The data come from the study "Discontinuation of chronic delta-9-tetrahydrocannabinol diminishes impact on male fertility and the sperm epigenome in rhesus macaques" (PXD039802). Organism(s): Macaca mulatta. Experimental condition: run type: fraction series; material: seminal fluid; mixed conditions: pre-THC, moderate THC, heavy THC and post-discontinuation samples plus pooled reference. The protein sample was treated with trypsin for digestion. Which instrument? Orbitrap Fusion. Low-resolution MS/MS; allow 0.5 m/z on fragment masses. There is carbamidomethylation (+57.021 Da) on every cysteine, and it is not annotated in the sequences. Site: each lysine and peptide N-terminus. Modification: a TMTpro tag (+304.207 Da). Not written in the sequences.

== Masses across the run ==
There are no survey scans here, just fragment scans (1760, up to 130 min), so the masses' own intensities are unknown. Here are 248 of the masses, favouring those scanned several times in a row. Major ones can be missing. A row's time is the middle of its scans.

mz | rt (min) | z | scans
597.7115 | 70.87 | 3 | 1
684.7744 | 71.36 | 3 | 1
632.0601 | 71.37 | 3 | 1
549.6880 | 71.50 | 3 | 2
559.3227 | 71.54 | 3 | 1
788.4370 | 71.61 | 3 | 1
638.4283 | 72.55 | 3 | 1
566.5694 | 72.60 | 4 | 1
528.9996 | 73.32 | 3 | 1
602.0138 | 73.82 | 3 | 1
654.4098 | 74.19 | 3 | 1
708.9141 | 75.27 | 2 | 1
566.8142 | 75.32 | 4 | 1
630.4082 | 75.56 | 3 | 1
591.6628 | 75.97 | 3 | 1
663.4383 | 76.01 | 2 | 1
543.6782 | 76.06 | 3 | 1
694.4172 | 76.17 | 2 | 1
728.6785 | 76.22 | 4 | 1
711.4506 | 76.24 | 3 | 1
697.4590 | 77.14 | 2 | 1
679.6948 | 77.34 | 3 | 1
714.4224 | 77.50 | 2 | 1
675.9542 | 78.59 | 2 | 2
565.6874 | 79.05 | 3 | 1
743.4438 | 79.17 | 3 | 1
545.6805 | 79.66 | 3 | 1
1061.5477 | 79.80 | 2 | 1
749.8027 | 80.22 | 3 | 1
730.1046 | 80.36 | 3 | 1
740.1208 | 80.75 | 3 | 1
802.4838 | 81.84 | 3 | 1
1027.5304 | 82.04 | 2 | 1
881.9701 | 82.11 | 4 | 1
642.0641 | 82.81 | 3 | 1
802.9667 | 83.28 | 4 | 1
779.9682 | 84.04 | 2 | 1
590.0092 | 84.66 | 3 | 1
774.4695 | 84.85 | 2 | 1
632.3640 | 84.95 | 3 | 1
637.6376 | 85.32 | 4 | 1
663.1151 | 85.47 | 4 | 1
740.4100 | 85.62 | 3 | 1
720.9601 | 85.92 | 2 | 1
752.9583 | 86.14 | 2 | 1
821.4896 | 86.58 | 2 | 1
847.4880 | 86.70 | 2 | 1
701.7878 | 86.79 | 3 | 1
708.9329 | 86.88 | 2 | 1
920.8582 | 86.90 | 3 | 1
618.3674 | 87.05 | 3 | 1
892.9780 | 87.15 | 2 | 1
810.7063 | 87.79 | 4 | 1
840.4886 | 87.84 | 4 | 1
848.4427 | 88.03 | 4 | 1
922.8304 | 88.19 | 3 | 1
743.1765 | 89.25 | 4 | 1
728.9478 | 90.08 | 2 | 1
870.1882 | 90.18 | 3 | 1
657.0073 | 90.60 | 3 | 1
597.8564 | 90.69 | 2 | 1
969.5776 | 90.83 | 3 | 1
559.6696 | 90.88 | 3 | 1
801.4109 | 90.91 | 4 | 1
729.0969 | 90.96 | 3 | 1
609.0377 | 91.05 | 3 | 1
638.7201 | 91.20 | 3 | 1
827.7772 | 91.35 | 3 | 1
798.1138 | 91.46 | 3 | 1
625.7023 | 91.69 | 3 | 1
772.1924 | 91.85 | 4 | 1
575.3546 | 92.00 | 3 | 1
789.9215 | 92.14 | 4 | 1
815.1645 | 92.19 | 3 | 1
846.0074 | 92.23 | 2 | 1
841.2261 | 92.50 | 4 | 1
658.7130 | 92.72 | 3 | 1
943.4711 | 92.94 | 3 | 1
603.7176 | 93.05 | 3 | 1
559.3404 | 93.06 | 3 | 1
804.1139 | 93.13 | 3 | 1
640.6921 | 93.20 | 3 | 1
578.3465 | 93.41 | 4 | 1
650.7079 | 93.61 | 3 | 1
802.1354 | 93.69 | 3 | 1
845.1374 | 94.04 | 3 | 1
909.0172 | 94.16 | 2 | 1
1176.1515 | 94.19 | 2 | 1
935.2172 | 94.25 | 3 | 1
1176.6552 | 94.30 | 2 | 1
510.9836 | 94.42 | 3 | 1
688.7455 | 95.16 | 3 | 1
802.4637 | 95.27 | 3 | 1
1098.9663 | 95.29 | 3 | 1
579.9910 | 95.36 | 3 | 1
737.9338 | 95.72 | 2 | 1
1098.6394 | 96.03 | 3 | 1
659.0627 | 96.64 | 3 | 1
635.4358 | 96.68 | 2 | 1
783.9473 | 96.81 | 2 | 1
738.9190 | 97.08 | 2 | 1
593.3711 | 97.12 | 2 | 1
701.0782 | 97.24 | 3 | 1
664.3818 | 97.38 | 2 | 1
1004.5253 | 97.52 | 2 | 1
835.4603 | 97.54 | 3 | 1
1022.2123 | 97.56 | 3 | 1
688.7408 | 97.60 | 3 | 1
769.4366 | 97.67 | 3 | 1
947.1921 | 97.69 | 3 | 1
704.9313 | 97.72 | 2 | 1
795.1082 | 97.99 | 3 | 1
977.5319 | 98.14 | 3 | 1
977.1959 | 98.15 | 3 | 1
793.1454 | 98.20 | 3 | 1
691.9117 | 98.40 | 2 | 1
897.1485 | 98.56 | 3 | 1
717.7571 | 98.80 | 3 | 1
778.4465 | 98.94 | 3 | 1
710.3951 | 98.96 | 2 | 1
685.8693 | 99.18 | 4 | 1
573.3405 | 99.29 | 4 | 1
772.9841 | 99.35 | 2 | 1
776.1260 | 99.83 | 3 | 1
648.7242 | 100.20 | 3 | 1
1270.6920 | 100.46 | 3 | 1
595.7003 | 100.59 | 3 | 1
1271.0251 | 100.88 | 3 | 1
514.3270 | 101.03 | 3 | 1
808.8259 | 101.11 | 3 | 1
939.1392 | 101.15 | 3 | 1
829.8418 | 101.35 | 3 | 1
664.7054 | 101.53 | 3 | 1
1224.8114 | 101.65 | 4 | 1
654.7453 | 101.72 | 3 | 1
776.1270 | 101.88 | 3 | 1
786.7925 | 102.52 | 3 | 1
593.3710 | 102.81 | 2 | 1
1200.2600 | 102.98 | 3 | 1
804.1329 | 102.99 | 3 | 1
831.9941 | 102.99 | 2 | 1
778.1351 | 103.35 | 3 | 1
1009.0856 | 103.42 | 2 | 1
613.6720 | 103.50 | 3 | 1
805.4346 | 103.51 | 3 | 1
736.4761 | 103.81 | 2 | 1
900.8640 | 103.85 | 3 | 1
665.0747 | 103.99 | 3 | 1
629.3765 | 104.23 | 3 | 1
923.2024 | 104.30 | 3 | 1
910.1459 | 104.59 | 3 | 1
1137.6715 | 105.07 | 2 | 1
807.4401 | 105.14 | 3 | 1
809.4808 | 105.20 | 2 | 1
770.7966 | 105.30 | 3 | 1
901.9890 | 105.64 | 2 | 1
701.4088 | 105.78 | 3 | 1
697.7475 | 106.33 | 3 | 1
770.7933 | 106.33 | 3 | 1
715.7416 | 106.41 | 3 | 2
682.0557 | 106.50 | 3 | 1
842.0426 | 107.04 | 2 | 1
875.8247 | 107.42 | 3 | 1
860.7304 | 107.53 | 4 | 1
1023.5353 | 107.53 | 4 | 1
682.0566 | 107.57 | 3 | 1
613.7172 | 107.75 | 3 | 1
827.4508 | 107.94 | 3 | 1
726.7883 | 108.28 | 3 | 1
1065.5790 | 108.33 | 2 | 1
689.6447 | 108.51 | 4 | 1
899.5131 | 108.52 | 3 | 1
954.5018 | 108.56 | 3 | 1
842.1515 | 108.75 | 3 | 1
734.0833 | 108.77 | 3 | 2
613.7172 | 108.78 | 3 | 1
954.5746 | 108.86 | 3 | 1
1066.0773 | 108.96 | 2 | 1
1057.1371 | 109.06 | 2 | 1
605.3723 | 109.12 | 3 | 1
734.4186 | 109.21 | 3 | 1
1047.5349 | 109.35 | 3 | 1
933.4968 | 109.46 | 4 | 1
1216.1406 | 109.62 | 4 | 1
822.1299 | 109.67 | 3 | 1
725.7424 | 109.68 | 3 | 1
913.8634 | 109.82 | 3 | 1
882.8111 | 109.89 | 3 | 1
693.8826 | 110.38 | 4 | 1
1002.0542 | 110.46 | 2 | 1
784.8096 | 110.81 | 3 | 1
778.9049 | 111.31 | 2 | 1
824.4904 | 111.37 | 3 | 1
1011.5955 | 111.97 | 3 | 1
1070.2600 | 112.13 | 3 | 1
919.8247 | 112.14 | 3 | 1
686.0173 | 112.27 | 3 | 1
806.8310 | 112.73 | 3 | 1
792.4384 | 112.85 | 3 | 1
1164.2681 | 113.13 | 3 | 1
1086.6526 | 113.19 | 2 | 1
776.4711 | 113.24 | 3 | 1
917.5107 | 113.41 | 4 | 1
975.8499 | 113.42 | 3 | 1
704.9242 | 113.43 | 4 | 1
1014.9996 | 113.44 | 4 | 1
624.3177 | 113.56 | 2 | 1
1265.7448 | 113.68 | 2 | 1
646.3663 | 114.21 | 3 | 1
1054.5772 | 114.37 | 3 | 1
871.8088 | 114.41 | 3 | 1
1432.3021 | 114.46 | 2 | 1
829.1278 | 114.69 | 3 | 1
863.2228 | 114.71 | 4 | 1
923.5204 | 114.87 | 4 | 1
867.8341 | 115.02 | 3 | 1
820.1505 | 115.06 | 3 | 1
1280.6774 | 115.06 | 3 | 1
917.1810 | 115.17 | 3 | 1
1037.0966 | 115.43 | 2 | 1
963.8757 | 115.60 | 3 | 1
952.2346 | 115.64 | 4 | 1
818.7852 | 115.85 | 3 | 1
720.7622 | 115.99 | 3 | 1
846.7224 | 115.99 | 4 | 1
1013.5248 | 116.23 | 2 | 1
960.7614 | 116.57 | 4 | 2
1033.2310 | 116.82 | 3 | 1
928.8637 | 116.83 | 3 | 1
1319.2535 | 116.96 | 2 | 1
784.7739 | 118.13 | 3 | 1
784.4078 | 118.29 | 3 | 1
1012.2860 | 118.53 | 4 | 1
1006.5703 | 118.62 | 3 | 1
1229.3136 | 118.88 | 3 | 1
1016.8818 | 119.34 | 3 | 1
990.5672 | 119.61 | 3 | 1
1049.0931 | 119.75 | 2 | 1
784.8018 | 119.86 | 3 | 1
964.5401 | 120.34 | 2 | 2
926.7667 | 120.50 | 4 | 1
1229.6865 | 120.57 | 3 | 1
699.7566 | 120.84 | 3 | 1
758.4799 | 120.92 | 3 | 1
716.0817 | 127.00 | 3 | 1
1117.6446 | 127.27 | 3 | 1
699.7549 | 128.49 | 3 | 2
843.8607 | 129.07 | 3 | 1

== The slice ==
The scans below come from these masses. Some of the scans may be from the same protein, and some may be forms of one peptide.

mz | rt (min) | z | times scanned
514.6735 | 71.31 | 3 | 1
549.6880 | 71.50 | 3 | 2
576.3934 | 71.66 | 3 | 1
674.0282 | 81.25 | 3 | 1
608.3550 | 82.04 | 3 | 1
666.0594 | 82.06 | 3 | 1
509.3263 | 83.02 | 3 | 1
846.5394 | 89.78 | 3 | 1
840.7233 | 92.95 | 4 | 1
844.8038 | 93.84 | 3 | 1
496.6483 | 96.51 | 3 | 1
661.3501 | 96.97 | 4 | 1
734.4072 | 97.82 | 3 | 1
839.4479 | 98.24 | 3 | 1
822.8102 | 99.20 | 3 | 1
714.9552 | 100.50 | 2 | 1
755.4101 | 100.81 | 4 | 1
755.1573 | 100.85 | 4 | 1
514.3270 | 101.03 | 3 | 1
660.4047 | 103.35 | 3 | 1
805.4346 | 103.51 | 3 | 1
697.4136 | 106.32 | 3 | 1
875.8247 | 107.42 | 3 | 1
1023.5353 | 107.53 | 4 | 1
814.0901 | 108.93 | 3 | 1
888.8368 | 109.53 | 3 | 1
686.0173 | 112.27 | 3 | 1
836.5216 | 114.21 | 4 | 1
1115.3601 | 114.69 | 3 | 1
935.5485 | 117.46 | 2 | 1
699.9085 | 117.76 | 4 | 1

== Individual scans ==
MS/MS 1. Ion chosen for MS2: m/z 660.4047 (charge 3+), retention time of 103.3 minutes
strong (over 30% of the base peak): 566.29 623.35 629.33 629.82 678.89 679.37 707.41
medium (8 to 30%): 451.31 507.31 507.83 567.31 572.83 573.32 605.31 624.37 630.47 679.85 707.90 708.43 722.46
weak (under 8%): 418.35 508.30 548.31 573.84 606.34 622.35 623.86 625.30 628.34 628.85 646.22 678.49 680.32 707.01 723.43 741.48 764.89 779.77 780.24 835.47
Fragment assignments: y1 +K 451.31 | y2 +D 566.29 | y3 +G 623.35 | y4 +V 722.46 | y5 +L 835.47 | b3 +IPI 628.34 | b4 +I 741.48 | b7²⁺ +SNA 507.31 | b8²⁺ +M 572.83 | b9²⁺ +L 629.33 | b10²⁺ +V 678.89 | b11²⁺ +G 707.41 | b12²⁺ +D 764.89 | y2-H2O 548.31 | y3-H2O 605.31 | y2+i 567.31
Matches:
1. IPIISNAMLVGDK 99%
Protein: Long-chain-fatty-acid--CoA ligase ACSBG2 (ACSBG2, F6YKP9)

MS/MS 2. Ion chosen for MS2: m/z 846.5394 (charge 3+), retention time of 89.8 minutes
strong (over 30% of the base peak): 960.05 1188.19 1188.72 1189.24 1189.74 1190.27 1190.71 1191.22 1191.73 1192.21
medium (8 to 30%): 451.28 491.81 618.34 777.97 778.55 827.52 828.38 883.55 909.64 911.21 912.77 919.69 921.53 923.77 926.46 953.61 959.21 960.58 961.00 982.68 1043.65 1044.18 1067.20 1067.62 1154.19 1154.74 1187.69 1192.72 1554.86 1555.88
Fragment assignments: y1 +K 451.28 | y2 +K 883.55 | y3 +V 982.68 | y3²⁺ 491.81 | y8²⁺ 960.05 | y10²⁺ +VD 1067.20 | b3 +VVD 618.34 | b8 1554.86 | b8²⁺ 777.97 | b9²⁺ +V 827.52 | b10²⁺ +K 1043.65 | b8+i 1555.88
Matches:
1. VVDKFLEDVKK isolated at M+1 99%
Protein: Alpha-1-antitrypsin (SERPINA1, F6U0C8)

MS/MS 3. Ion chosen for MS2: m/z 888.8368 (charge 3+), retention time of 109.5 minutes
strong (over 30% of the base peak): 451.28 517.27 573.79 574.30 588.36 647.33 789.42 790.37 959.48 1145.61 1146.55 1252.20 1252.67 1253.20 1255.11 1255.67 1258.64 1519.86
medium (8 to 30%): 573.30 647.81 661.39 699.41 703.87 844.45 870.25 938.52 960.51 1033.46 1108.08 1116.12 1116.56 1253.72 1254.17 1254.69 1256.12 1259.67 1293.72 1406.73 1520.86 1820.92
Fragment assignments: y1 +K 451.28 | y2 +H 588.36 | y4 +QQ 844.45 | y5 +D 959.48 | y6 +W 1145.61 | y6²⁺ 573.30 | y7 +L 1258.64 | y12²⁺ 938.52 | y15²⁺ +VQQ 1116.56 | b3 +EVQ 661.39 | b4 +Q 789.42 | b6 +PF 1033.46 | b6²⁺ 517.27 | b8 +LF 1293.72 | b8²⁺ 647.33 | b9 +L 1406.73 | b9²⁺ 703.87 | b10 +L 1519.86 | b12 +WD 1820.92 | b15²⁺ +QQH 1108.08 | y3-NH3 699.41 | b4+i 790.37 | y5+i 960.51 | y7+i 1259.67 | b10+i 1520.86
Matches:
1. EVQQPFLFLLWDQQHK 99%
Protein: Plasma protease C1 inhibitor (SERPING1, F7F4G6)

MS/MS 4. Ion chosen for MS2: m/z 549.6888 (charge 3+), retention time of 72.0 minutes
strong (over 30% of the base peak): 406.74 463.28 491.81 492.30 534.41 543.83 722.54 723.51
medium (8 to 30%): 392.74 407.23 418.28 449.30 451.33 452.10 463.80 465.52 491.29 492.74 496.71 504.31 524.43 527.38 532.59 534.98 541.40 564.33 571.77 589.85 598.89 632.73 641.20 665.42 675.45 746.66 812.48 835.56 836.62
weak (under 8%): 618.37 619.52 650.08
Fragment assignments: y1 +K 451.33 | y3 +IT 665.42 | y4 +G 722.54 | y5 +L 835.56 | y5²⁺ 418.28 | b3 +TVL 618.37 | b4 +G 675.45 | b5 +H 812.48 | b5²⁺ 406.74 | b6²⁺ +L 463.28 | b7²⁺ +G 491.81 | b9²⁺ +IT 598.89 | y2-H2O 534.41 | precursor-H2O³⁺ 543.83 | y4+i 723.51 | y5+i 836.62
Matches:
1. TVLGHLGITK 99%
Protein: Alpha-1-antitrypsin (SERPINA1, F6U0C8)

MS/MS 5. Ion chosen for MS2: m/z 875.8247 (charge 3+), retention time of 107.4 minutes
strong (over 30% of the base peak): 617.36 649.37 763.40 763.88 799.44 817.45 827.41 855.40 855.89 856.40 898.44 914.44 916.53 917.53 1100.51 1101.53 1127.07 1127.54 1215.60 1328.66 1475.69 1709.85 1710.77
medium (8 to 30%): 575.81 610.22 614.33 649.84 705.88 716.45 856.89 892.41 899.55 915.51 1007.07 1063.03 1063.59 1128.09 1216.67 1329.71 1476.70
Fragment assignments: y5 614.33 | y8 +GGV 827.41 | y9 +S 914.44 | y10 +W 1100.51 | y11 +D 1215.60 | y12 +L 1328.66 | y13 +F 1475.69 | y15 +PH 1709.85 | y15²⁺ 855.40 | b3 +ALQ 617.36 | b4 +V 716.45 | b5 +T 817.45 | b6 +V 916.53 | b8²⁺ +PH 575.81 | b9²⁺ +F 649.37 | b10²⁺ +L 705.88 | b11²⁺ +D 763.40 | b17²⁺ 1063.59 | b18²⁺ +Q 1127.54 | b5-H2O 799.44 | y9+i 915.51 | b6+i 917.53 | y10+i 1101.53 | y11+i 1216.67 | y12+i 1329.71 | y13+i 1476.70 | y15+i 1710.77
Matches:
1. ALQVTVPHFLDWSGGVLQPTR 99%
Protein: BPI fold containing family B member 2 (BPIFB2, A0A5F7Z812)

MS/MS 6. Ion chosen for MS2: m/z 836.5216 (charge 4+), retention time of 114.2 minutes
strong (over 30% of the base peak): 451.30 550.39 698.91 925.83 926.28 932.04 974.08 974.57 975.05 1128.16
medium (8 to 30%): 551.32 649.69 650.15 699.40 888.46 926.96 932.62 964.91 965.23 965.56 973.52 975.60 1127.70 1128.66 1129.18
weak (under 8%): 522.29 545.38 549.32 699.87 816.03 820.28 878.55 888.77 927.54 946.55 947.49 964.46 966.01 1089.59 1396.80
Fragment assignments: y1 +K 451.30 | y2 +V 550.39 | y7 1089.59 | y7²⁺ 545.38 | y10 +PPI 1396.80 | y10²⁺ 698.91 | b13²⁺ 974.08 | b16²⁺ +PPI 1128.16 | b13-H2O²⁺ 965.23 | y2+i 551.32
Matches:
1. IKEILITAGGENVPPIPVETLVK 90%
Protein: Long-chain-fatty-acid--CoA ligase ACSBG2 (ACSBG2, F6YKP9)

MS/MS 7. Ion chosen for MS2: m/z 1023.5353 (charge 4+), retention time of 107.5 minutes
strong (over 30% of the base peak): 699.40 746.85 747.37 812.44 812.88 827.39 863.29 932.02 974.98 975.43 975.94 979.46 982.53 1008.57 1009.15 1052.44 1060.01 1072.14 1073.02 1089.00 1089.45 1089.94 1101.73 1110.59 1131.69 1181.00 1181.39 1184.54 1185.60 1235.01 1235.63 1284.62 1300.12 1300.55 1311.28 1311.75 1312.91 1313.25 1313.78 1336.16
Fragment assignments: y3 +FTK 699.40 | y5 +GA 827.39 | y9 1300.55 | y14²⁺ 1060.01 | y15²⁺ +T 1110.59 | y16²⁺ +F 1184.54 | y17²⁺ +T 1235.01 | y18²⁺ +M 1300.12 | y19²⁺ +A 1336.16 | b7 1052.44 | b9 +MT 1284.62 | b11²⁺ +HA 746.85 | b12²⁺ +M 812.44 | b17²⁺ 1072.14
Matches:
1. LTFGESLMTHAMTFTAVSEKDDQDGAFTK 99%
Protein: Bleomycin hydrolase (BLMH, H9ER37)

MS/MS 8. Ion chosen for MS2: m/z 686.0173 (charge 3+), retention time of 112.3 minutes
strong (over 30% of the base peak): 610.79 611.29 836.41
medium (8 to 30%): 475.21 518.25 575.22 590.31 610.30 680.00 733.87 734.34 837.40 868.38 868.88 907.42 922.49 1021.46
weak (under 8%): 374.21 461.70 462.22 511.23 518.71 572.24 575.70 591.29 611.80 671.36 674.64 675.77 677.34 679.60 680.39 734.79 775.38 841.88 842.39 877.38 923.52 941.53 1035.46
Fragment assignments: y3 +AQR 374.21 | y4 +T 475.21 | y5 +D 590.31 | y7 +FV 836.41 | y8 +A 907.42 | y9 +N 1021.46 | y9²⁺ 511.23 | b3 +CYF 775.38 | b4 +F 922.49 | b5 +L 1035.46 | b5²⁺ 518.25 | b7²⁺ +NA 610.79 | b9²⁺ +FV 733.87 | b11²⁺ +DT 841.88 | b12²⁺ +A 877.38 | b13²⁺ +Q 941.53 | y5-H2O 572.24 | y6-H2O 671.36 | b2-H2O 610.30 | b12-H2O²⁺ 868.38 | precursor-H2O³⁺ 680.00 | y5+i 591.29 | y7+i 837.40 | b4+i 923.52
Matches:
1. CYFFLNAFVDTAQR 99%
Protein: Bleomycin hydrolase (BLMH, H9ER37)

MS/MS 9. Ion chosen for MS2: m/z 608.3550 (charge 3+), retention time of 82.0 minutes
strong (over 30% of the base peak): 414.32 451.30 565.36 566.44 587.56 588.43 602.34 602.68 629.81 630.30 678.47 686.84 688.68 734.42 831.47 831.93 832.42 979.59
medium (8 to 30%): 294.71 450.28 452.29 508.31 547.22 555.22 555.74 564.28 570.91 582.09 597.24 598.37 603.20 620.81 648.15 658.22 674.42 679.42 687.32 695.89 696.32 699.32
Compared with scan 3, the neutral mass is about 841.45 Da lighter. The peaks in common include that scan's y1 and y2. Moved by the same mass, divided by the ion's charge: scan 3's b9 to 565.36 (b2 here), b10 to 678.47 (b3 here), b12 to 979.59 (b5 here), b15²⁺ to 687.32 (b8²⁺ here).
Fragment assignments: y1 +K 451.30 | y2 +H 588.43 | y2²⁺ 294.71 | y7²⁺ 629.81 | b2 +FL 565.36 | b3 +L 678.47 | b5 +WD 979.59 | b8²⁺ +QQH 687.32 | y6-H2O²⁺ 564.28 | y7-H2O²⁺ 620.81 | precursor-H2O³⁺ 602.68 | b2+i 566.44
Matches:
1. FLLWDQQHK 99%
Protein: Plasma protease C1 inhibitor (SERPING1, F7F4G6)

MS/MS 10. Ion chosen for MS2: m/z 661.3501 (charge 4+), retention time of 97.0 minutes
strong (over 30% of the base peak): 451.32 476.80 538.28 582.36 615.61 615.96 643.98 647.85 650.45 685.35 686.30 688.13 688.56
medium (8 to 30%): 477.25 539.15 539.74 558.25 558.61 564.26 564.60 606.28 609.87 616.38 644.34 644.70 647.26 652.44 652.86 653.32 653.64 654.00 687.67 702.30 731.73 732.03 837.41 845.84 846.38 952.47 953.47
Fragment assignments: y3 +YIR 451.32 | y4 +S 538.28 | y5 +F 685.35 | y8 +PGL 952.47 | y8²⁺ 476.80 | b8²⁺ 606.28 | b13²⁺ 846.38 | b15³⁺ +PG 615.96 | y4+i 539.15 | y5+i 686.30 | y8+i 953.47
Matches:
1. SLLHGDFHTFSSGPGLFSYIR 90%
Protein: Amino acid transporter heavy chain SLC3A2 (EGK_06090, G7NCR8)

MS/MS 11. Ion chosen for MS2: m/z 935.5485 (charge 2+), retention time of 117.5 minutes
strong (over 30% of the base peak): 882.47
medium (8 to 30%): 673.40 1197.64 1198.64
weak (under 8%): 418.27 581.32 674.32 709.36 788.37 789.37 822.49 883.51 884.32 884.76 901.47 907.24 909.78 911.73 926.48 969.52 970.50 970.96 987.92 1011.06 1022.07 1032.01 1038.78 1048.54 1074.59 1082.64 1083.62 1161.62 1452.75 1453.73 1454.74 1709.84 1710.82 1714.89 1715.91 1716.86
Fragment assignments: y6 673.40 | y7 +N(+0.98) 788.37 | y8 +L 901.47 | y9 +F 1048.54 | y10 +L 1161.62 | y12 +YQ 1452.75 | b1 +I 418.27 | b2 +Y 581.32 | b3 +Q 709.36 | b4 +L 822.49 | b5 +F 969.52 | b6 +L 1082.64 | b7 +N(+0.98) 1197.64 | a10 1453.73 | precursor-H2O²⁺ 926.48 | y6+i 674.32 | y7+i 789.37 | b5+i 970.50 | b6+i 1083.62 | b7+i 1198.64
Matches:
1. IYQLFLN(+0.98)GNLLTR 98%
Protein: SLIT and NTRK like family member 2 (SLITRK2, G7NRX2)

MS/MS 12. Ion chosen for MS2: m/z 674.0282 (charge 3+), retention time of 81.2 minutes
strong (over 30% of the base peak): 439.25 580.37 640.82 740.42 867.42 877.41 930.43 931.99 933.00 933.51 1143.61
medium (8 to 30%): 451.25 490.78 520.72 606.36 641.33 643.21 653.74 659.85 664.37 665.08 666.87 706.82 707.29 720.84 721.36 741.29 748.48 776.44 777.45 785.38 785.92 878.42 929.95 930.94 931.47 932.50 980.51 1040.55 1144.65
Fragment assignments: y1 +K 451.25 | y2 +E 580.37 | y3 +C 740.42 | y4 +H 877.41 | y4²⁺ 439.25 | y5 +Y 1040.55 | y5²⁺ 520.72 | b3 +LGM 606.36 | b5 +FN 867.42 | b6 +I 980.51 | b6²⁺ 490.78 | b7 +Y 1143.61 | b8²⁺ +H 640.82 | b9²⁺ +C 720.84 | b10²⁺ +E 785.38 | b10-H2O²⁺ 776.44 | y3+i 741.29 | y4+i 878.42 | b7+i 1144.65
Matches:
1. LGMFNIYHCEK 99%
Protein: Alpha-1-antitrypsin (SERPINA1, F6U0C8)

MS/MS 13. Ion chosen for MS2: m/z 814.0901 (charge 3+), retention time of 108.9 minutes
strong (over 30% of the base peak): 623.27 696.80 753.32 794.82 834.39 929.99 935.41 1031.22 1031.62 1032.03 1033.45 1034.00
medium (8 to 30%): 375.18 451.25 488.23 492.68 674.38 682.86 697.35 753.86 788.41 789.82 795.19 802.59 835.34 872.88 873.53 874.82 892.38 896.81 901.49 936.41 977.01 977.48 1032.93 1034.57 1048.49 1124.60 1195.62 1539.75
Fragment assignments: y3 +SIR 375.18 | y4 +L 488.23 | y5 +W 674.38 | y6 +C 834.39 | y7 +T 935.41 | y8 +L 1048.49 | y9 +F 1195.62 | y12 +TQD 1539.75 | b4 788.41 | b5 +I 901.49 | b5²⁺ 451.25 | b8²⁺ +TQD 623.27 | b9²⁺ +F 696.80 | b10²⁺ +L 753.32 | b13²⁺ +TCW 977.01 | b14²⁺ +L 1033.45 | b11-H2O²⁺ 794.82 | b12-H2O²⁺ 874.82 | b16-H2O²⁺ 1124.60 | a5 873.53 | y6+i 835.34 | y7+i 936.41
Matches:
1. CHSVITQDFLTCWLSIR 99%
Protein: Tripeptidyl-peptidase 1 (TPP1, F7BXH4)

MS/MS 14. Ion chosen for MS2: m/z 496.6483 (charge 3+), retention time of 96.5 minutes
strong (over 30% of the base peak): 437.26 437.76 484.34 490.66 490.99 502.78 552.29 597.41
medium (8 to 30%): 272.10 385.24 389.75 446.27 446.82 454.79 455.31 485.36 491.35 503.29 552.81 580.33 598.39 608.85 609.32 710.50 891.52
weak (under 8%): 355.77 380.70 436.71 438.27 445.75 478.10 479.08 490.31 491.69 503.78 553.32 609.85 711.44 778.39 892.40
Fragment assignments: y2 +PR 272.10 | y3 +L 385.24 | y4 +V 484.34 | y5 +L 597.41 | y6 +L 710.50 | y6²⁺ 355.77 | y8²⁺ +PT 454.79 | b2 +FQ 580.33 | b4 +PT 778.39 | b4²⁺ 389.75 | b5 +L 891.52 | b6²⁺ +L 502.78 | b7²⁺ +V 552.81 | b8²⁺ +L 608.85 | b5-H2O²⁺ 437.26 | precursor-H2O³⁺ 490.99 | y4+i 485.36 | y5+i 598.39 | y6+i 711.44 | b5+i 892.40
Matches:
1. FQPTLLVLPR 99%
Protein: Plasma protease C1 inhibitor (SERPING1, F7F4G6)

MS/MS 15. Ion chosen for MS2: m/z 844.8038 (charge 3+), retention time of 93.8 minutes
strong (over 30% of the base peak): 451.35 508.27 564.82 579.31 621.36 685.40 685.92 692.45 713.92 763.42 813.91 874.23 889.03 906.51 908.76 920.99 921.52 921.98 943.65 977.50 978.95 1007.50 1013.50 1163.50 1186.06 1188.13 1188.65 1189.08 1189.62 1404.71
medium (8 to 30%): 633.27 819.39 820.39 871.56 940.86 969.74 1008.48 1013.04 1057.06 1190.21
Fragment assignments: y6 633.27 | y7 +W 819.39 | y8 +S 906.51 | y9 +T 1007.50 | y11 +GV 1163.50 | y13 +LQ 1404.71 | y16²⁺ +KYI 1057.06 | b3²⁺ +DKY 508.27 | b4²⁺ +I 564.82 | b5²⁺ +L 621.36 | b6²⁺ +Q 685.40 | b7²⁺ +G 713.92 | b8²⁺ +V 763.42 | b9²⁺ +T 813.91 | b12²⁺ +SWG 978.95 | y9+i 1008.48
Matches:
1. DKYILQGVTSWGLGCAR 99%
Protein: Plasminogen (PLG, P12545)

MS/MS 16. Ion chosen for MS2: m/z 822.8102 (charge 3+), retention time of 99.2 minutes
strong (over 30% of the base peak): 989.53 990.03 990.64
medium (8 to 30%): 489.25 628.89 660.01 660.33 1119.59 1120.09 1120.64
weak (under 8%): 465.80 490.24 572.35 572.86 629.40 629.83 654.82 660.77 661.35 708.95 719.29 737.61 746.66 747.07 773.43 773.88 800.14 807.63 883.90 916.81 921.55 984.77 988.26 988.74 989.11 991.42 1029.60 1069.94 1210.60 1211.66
Fragment assignments: y4 489.25 | y5 +K 921.55 | y7 +CE 1210.60 | y9²⁺ +NL 719.29 | b5²⁺ 465.80 | b6 +V 1029.60 | b7²⁺ +N 572.35 | b8²⁺ +L 628.89 | b9²⁺ +C 708.95 | b11²⁺ +EK 990.03 | b11³⁺ 660.33 | b13²⁺ +PY 1120.09 | y4+i 490.24 | y7+i 1211.66
Matches:
1. HLYVLVNLCEKPYPL 99%
Protein: Legumain (LGMN, G7MZ11)

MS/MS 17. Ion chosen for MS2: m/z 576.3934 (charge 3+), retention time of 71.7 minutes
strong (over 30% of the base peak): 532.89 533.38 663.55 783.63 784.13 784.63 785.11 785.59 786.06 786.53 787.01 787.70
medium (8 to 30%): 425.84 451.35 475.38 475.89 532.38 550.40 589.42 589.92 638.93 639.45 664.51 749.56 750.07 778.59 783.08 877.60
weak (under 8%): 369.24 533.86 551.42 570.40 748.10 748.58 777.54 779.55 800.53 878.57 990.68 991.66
Fragment assignments: y1 +K 451.35 | y2 +V 550.40 | y3 +L 663.55 | y4 +D 778.59 | y5 +V 877.60 | y6 +I 990.68 | b1²⁺ +K 369.24 | b2²⁺ +I 425.84 | b3²⁺ +V 475.38 | b4²⁺ +D 532.89 | b5²⁺ +L 589.42 | b6²⁺ +V 638.93 | y2-H2O 532.38 | precursor-H2O³⁺ 570.40 | y2+i 551.42 | y3+i 664.51 | y4+i 779.55 | y5+i 878.57 | y6+i 991.66
Matches:
1. KIVDLVK 99%
Protein: Alpha-1-antitrypsin (SERPINA1, F6U0C8)

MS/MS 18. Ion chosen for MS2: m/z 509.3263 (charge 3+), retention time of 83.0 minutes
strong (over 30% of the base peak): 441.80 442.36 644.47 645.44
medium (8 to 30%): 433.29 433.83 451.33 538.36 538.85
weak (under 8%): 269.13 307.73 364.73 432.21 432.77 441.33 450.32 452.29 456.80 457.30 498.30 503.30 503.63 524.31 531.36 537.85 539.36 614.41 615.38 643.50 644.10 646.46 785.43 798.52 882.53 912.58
Fragment assignments: y1 +K 451.33 | y2 +Y 614.41 | y4 +GN 785.43 | y5 +P 882.53 | y5²⁺ 441.80 | b2 +LL 531.36 | b3 +I 644.47 | b5 +PG 798.52 | b6 +N 912.58 | b6²⁺ 456.80 | b7²⁺ +Y 538.36 | y1-H2O 433.29 | y5-H2O²⁺ 432.77 | y1+i 452.29 | y2+i 615.38 | b3+i 645.44
Matches:
1. LLIPGNYK 99%
Protein: Carboxypeptidase E (CPE, F7FE30)

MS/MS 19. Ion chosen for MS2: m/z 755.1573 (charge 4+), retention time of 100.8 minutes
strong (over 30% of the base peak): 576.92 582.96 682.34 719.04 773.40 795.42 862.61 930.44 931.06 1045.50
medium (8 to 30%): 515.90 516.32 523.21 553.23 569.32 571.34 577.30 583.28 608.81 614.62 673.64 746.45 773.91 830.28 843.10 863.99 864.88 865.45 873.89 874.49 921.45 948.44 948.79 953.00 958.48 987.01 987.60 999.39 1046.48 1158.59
Fragment assignments: y4 553.23 | y5 +E 682.34 | y6 +L 795.42 | y7 +Y 958.48 | y8 +S 1045.50 | y8²⁺ 523.21 | y9 +I 1158.59 | y13²⁺ 953.00 | b2 +TY 569.32 | b5 +WED 999.39 | b7²⁺ +NK 773.40 | b9²⁺ +NS 873.89 | b10²⁺ +L 930.44 | b11²⁺ +I 987.01 | b18³⁺ 948.79 | b9-H2O²⁺ 864.88 | b10-H2O²⁺ 921.45 | y8+i 1046.48
Matches:
1. TYWEDNKNSLISYLEQIHR 99%
Protein: Carboxypeptidase E (CPE, F7FE30)

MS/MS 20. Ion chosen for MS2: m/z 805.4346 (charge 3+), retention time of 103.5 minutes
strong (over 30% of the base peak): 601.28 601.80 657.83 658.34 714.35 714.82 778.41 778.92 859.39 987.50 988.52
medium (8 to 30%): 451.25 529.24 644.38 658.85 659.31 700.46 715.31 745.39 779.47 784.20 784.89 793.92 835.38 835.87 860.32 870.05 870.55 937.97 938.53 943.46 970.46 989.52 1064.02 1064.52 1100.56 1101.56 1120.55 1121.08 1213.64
Fragment assignments: y4 529.24 | y5 +E 658.34 | y6 +S 745.39 | y8 +GG 859.39 | y9 +Q 987.50 | y10 +L 1100.56 | y11 +L 1213.64 | y16²⁺ 938.53 | b7²⁺ 601.28 | b8²⁺ +L 657.83 | b9²⁺ +L 714.35 | b10²⁺ +Q 778.41 | b12²⁺ +GG 835.87 | b14²⁺ +SE 943.46 | b16²⁺ +QI 1064.02 | b17²⁺ +L 1120.55 | y9-NH3 970.46 | y15²⁺ or b13-H2O²⁺ 870.05 | y8+i 860.32 | y9+i 988.52 | y10+i 1101.56
Matches:
1. SFHSFYQLLQGGSEQILR 99%
Protein: Unconventional myosin-Id (MYO1D, F7GTU3)

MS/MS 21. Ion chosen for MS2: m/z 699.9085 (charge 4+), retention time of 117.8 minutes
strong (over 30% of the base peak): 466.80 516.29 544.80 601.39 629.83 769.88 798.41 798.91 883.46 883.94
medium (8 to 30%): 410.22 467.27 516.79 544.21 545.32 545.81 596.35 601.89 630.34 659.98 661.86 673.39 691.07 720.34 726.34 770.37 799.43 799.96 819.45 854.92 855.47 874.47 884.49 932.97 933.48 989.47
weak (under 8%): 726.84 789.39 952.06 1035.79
Fragment assignments: y11²⁺ 596.35 | y12²⁺ +M 661.86 | y13²⁺ +E 726.34 | y14²⁺ +S 769.88 | y15²⁺ +G 798.41 | y16²⁺ +L 854.92 | y17²⁺ +G 883.46 | y18²⁺ +V 933.48 | b5 720.34 | b6 +V 819.45 | b12²⁺ 673.39 | y15-H2O²⁺ 789.39 | b17-H2O²⁺ 952.06 | y9 or y19²⁺ 989.47
Matches:
1. SGGTLVLVGLGSEMTTIPLLHAAVR 99%
Protein: Sorbitol dehydrogenase (SORD, F6XVN0)

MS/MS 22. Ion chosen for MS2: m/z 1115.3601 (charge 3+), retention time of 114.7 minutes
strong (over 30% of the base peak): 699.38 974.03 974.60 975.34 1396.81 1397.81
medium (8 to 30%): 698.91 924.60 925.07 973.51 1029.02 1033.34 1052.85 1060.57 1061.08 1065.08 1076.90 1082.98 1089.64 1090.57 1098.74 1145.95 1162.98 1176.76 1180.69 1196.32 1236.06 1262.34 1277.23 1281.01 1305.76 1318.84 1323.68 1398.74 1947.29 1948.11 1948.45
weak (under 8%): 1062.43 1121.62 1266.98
Fragment assignments: y7 1089.64 | y10 +PPI 1396.81 | y10²⁺ 699.38 | b6 1318.84 | b12²⁺ 924.60 | b13 +V 1947.29 | b13²⁺ 974.03 | y18-H2O²⁺ 1060.57 | y7+i 1090.57 | y10+i 1397.81 | b13+i 1948.11
Matches:
1. IKEILITAGGENVPPIPVETLVK isolated at M+1 50%
2. IKEILITAGGEN(+0.98)VPPIPVETLVK 10%
3. anything else 40%
Protein: Long-chain-fatty-acid--CoA ligase ACSBG2 (ACSBG2, F6YKP9), if the peptide is right

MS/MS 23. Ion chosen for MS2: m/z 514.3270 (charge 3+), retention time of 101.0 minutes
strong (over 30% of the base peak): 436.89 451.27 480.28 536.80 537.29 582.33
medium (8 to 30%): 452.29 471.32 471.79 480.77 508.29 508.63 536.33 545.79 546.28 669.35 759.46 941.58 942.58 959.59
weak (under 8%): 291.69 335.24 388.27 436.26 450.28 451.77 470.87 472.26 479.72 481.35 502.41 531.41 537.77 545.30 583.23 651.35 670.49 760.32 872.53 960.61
Fragment assignments: y1 +K 451.27 | y2 +M 582.33 | y2²⁺ 291.69 | y3 +S 669.35 | y3²⁺ 335.24 | b2 +LI 531.41 | b4 +LD 759.46 | b5 +L 872.53 | b5²⁺ 436.89 | b6 +S 959.59 | b6²⁺ 480.28 | b7²⁺ +M 545.79 | y3-H2O 651.35 | b6-H2O 941.58 | b6-H2O²⁺ 471.32 | b7-H2O²⁺ 536.80 | precursor-H2O³⁺ 508.29 | y2+i 583.23 | y3+i 670.49 | b4+i 760.32 | b6-H2O+i 942.58 | b6+i 960.61
Matches:
1. LILDLSMK 99%
Protein: Spermine synthase (SMS, H9FYS7)

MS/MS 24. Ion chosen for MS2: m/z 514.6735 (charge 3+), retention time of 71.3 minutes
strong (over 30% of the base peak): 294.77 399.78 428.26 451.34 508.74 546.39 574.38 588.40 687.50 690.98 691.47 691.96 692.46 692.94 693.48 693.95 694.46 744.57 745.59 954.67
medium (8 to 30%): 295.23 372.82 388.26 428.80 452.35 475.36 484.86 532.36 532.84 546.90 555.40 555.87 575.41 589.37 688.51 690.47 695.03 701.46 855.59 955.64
Fragment assignments: y1 +K 451.34 | y2 +H 588.40 | y2²⁺ 294.77 | y3 +L 701.46 | y4²⁺ +P 399.78 | y5 +G 855.59 | y5²⁺ 428.26 | y6²⁺ +L 484.86 | b2 +GL 475.36 | b3 +V 574.38 | b4 +L 687.50 | b5 +G 744.57 | b5²⁺ 372.82 | b7 +PL 954.67 | a3 or b8²⁺ 546.39 | precursor-H2O³⁺ 508.74 | y1+i 452.35 | b3+i 575.41 | y2+i 589.37 | b4+i 688.51 | b5+i 745.59 | b7+i 955.64
Matches:
1. GLVLGPLHK 99%
Protein: Amino acid transporter heavy chain SLC3A2 (EGK_06090, G7NCR8)

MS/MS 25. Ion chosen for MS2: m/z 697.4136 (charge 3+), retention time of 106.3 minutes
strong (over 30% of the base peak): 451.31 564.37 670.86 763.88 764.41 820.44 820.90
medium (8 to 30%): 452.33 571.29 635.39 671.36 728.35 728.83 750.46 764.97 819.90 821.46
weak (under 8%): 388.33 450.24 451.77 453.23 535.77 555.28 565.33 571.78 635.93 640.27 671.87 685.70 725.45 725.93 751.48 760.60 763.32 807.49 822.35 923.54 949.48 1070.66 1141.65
Fragment assignments: y1 +K 451.31 | y2 +L 564.37 | y3 +A 635.39 | y4 +D 750.46 | y5 +A 821.46 | y6 +Q 949.48 | b5 760.60 | b6 +Y 923.54 | b7 +F 1070.66 | b7²⁺ 535.77 | b8 +A 1141.65 | b8²⁺ 571.29 | b10²⁺ +QA 670.86 | b11²⁺ +D 728.35 | b12²⁺ +A 763.88 | b13²⁺ +L 820.44 | y2+i 565.33 | y4+i 751.48 | y5+i 822.35
Matches:
1. IGALTYFAQADALK 99%
Protein: Long-chain-fatty-acid--CoA ligase ACSBG2 (ACSBG2, F6YKP9)

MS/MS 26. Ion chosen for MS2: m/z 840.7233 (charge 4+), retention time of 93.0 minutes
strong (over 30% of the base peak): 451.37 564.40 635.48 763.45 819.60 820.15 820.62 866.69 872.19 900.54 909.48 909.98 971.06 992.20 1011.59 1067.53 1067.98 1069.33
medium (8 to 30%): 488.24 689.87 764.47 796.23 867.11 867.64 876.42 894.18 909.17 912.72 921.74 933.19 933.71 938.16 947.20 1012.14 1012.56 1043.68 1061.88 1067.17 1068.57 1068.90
Fragment assignments: y1 +K 451.37 | y2 +L 564.40 | y3 +A 635.48 | y4 +Q 763.45 | y5 +H 900.54 | y12²⁺ 1011.59 | y18³⁺ 909.98 | b5 876.42 | b6²⁺ +V 488.24 | b12²⁺ 992.20 | y4+i 764.47
Matches:
1. TNLENVLSYPKDFACVHQALK 99%
Protein: Plasma protease C1 inhibitor (SERPING1, F7F4G6)

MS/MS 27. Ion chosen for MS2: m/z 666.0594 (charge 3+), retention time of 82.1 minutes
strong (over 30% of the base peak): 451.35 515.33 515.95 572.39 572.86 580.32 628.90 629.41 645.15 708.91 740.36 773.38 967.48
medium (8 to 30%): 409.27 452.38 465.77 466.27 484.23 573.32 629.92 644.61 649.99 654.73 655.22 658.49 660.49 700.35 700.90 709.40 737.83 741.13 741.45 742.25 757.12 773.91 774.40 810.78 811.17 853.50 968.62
Relative to scan 16, this peptide measures about 470.25 Da lighter. The peaks in common include scan 16's b5²⁺, b7²⁺, b8²⁺ and b9²⁺. Moved by the same mass, divided by the ion's charge: scan 16's y5 to 451.35 (y1 here), y7 to 740.36 (y3 here), y9²⁺ to 484.23 (y5²⁺ here).
Fragment assignments: y1 +K 451.35 | y2 +E 580.32 | y3 +C 740.36 | y4 +L 853.50 | y5 +N 967.48 | y5²⁺ 484.23 | b4²⁺ 409.27 | b5²⁺ +L 465.77 | b6²⁺ +V 515.33 | b7²⁺ +N 572.39 | b8²⁺ +L 628.90 | b9²⁺ +C 708.91 | b10²⁺ +E 773.38 | y1+i 452.38 | y5+i 968.62
Matches:
1. HLYVLVNLCEK 99%
Protein: Legumain (LGMN, G7MZ11)

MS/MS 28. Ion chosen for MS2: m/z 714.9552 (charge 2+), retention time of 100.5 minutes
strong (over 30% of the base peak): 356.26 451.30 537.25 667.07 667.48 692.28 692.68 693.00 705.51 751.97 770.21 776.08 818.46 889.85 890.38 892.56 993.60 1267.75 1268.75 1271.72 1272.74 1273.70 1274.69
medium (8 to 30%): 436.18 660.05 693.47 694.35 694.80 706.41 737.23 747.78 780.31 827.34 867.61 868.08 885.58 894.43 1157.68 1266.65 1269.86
Fragment assignments: y8 892.56 | y9 +T 993.60 | b1 +M 436.18 | b2 +T 537.25 | b5 +PAL 818.46 | b8 +LLL 1157.68
Matches:
1. MTPALLLLPR 90%
Protein: Muellerian-inhibiting factor (AMH, A0A5F8A0I7)

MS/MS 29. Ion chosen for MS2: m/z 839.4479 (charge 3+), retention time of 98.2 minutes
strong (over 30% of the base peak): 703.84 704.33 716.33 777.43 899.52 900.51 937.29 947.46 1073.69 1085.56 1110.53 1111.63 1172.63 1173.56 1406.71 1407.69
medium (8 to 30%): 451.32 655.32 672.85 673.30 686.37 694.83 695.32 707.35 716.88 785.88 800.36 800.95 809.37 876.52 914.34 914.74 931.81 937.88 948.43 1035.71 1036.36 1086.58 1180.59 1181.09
Fragment assignments: y7 899.52 | y8 +W 1085.56 | y9 +S 1172.63 | y10²⁺ +H 655.32 | y11 +P 1406.71 | y11²⁺ 703.84 | y12²⁺ +Y 785.88 | b5 777.43 | b6 +V 876.52 | b7 +A 947.46 | b8 +Y 1110.53 | b10²⁺ +PH 672.85 | b11²⁺ +S 716.33 | b12²⁺ +W 809.37 | y11-H2O²⁺ 694.83 | b11-H2O²⁺ 707.35 | b12-H2O²⁺ 800.36 | y7+i 900.51 | b7+i 948.43 | y8+i 1086.58 | b8+i 1111.63 | y9+i 1173.56 | y11+i 1407.69
Matches:
1. VVGGCVAYPHSWPWQISLR 90%
Protein: Plasminogen (PLG, P12545)

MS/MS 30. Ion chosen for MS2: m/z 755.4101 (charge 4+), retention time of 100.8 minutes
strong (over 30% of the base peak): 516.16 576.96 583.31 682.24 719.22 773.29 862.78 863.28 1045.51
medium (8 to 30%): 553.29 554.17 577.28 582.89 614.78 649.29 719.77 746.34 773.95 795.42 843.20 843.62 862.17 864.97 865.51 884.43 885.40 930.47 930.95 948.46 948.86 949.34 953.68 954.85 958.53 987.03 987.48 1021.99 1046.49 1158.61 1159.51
Fragment assignments: y4 553.29 | y5 +E 682.24 | y6 +L 795.42 | y7 +Y 958.53 | y8 +S 1045.51 | y9 +I 1158.61 | b4 884.43 | b7²⁺ +DNK 773.29 | b10²⁺ +NSL 930.47 | b11²⁺ +I 987.03 | b9-H2O²⁺ 864.97 | y8+i 1046.49
Matches:
1. TYWEDNKNSLISYLEQIHR isolated at M+1 98%
Protein: Carboxypeptidase E (CPE, F7FE30)

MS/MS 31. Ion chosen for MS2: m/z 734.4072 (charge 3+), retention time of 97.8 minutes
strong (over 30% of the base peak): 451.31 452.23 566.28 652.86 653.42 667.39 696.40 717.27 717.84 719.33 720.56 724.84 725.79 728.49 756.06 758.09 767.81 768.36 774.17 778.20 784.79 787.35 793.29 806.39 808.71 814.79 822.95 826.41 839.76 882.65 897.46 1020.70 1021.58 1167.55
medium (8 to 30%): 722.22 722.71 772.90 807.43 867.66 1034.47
Fragment assignments: y1 +K 451.31 | y2 +D 566.28 | y3 +T 667.39 | y4 +T 768.36 | y5 +E 897.46 | y6 +H 1034.47 | b3 +FIM 696.40 | b7 1167.55 | b8²⁺ +H 652.86 | b9²⁺ +E 717.27 | b10²⁺ +T 767.81 | precursor-H2O³⁺ 728.49
Matches:
1. FIMLNLMHETTDK 99%
Protein: Anterior gradient 3, protein disulphide isomerase family member (AGR3, F7FV11)

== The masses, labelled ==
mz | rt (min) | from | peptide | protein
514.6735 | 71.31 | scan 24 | GLVLGPLHK | Amino acid transporter heavy chain SLC3A2 (G7NCR8)
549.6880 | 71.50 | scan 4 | TVLGHLGITK | SERPINA1
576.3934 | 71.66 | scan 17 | KIVDLVK | SERPINA1
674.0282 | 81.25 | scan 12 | LGMFNIYHCEK | SERPINA1
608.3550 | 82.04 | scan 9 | FLLWDQQHK | SERPING1
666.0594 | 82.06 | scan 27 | HLYVLVNLCEK | LGMN
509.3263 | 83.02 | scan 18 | LLIPGNYK | CPE
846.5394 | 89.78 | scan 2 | VVDKFLEDVKK isolated at M+1 | SERPINA1
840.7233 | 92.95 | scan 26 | TNLENVLSYPKDFACVHQALK | SERPING1
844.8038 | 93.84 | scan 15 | DKYILQGVTSWGLGCAR | PLG
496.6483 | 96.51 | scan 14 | FQPTLLVLPR | SERPING1
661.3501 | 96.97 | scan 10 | SLLHGDFHTFSSGPGLFSYIR | Amino acid transporter heavy chain SLC3A2 (G7NCR8)
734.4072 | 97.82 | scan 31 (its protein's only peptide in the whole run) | FIMLNLMHETTDK | AGR3 (rests on one peptide)
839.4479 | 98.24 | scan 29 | VVGGCVAYPHSWPWQISLR | PLG
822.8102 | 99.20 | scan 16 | HLYVLVNLCEKPYPL | LGMN
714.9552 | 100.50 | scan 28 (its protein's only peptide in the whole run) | MTPALLLLPR | AMH (rests on one peptide)
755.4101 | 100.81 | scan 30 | TYWEDNKNSLISYLEQIHR isolated at M+1 | CPE
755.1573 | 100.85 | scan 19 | TYWEDNKNSLISYLEQIHR | CPE
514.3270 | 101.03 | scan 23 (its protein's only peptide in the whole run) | LILDLSMK | SMS (rests on one peptide)
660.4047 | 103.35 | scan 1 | IPIISNAMLVGDK | ACSBG2
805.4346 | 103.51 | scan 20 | SFHSFYQLLQGGSEQILR | MYO1D
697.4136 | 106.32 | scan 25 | IGALTYFAQADALK | ACSBG2
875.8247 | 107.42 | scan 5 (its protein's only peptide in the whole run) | ALQVTVPHFLDWSGGVLQPTR | BPIFB2 (rests on one peptide)
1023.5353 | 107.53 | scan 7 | LTFGESLMTHAMTFTAVSEKDDQDGAFTK | BLMH
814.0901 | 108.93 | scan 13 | CHSVITQDFLTCWLSIR | TPP1
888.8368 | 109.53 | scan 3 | EVQQPFLFLLWDQQHK | SERPING1
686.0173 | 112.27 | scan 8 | CYFFLNAFVDTAQR | BLMH
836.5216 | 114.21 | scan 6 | IKEILITAGGENVPPIPVETLVK | ACSBG2
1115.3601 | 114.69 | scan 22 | IKEILITAGGENVPPIPVETLVK isolated at M+1 (only a guess) | ACSBG2, if the peptide is right
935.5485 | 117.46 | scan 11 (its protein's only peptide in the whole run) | IYQLFLN(+0.98)GNLLTR | SLITRK2 (rests on one peptide)
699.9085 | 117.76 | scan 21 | SGGTLVLVGLGSEMTTIPLLHAAVR | SORD

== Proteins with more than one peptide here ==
- Scans 1, 6 and 25: 3 peptides of Long-chain-fatty-acid--CoA ligase ACSBG2 (ACSBG2, F6YKP9). These scans cover residues 259-272, 482-504 and 507-519 of its 637 residues. Scan 22 may belong here too.
- Scans 2, 4, 12 and 17: 4 peptides of Alpha-1-antitrypsin (SERPINA1, F6U0C8). These scans cover residues 190-200, 232-238, 288-298 and 365-374 of its 458 residues.
- Scans 3, 9, 14 and 26: 4 peptides of Plasma protease C1 inhibitor (SERPING1, F7F4G6). These scans cover residues 318-338, 518-527 and 599-614 of its 627 residues.
- Scans 7 and 8: 2 peptides of Bleomycin hydrolase (BLMH, H9ER37). These scans cover residues 111-124 and 363-391 of its 455 residues.
- Scans 10 and 24: 2 peptides of Amino acid transporter heavy chain SLC3A2 (EGK_06090, G7NCR8). These scans cover residues 289-297 and 566-586 of its 661 residues.
- Scans 15 and 29: 2 peptides of Plasminogen (PLG, P12545). These scans cover residues 581-599 and 770-786 of its 810 residues.
- Scans 16 and 27: 2 peptides of Legumain (LGMN, G7MZ11). These scans cover residues 404-418 of its 433 residues.
- Scans 18, 19 and 30: 2 peptides of Carboxypeptidase E (CPE, F7FE30). These scans cover residues 356-374 and 413-420 of its 476 residues.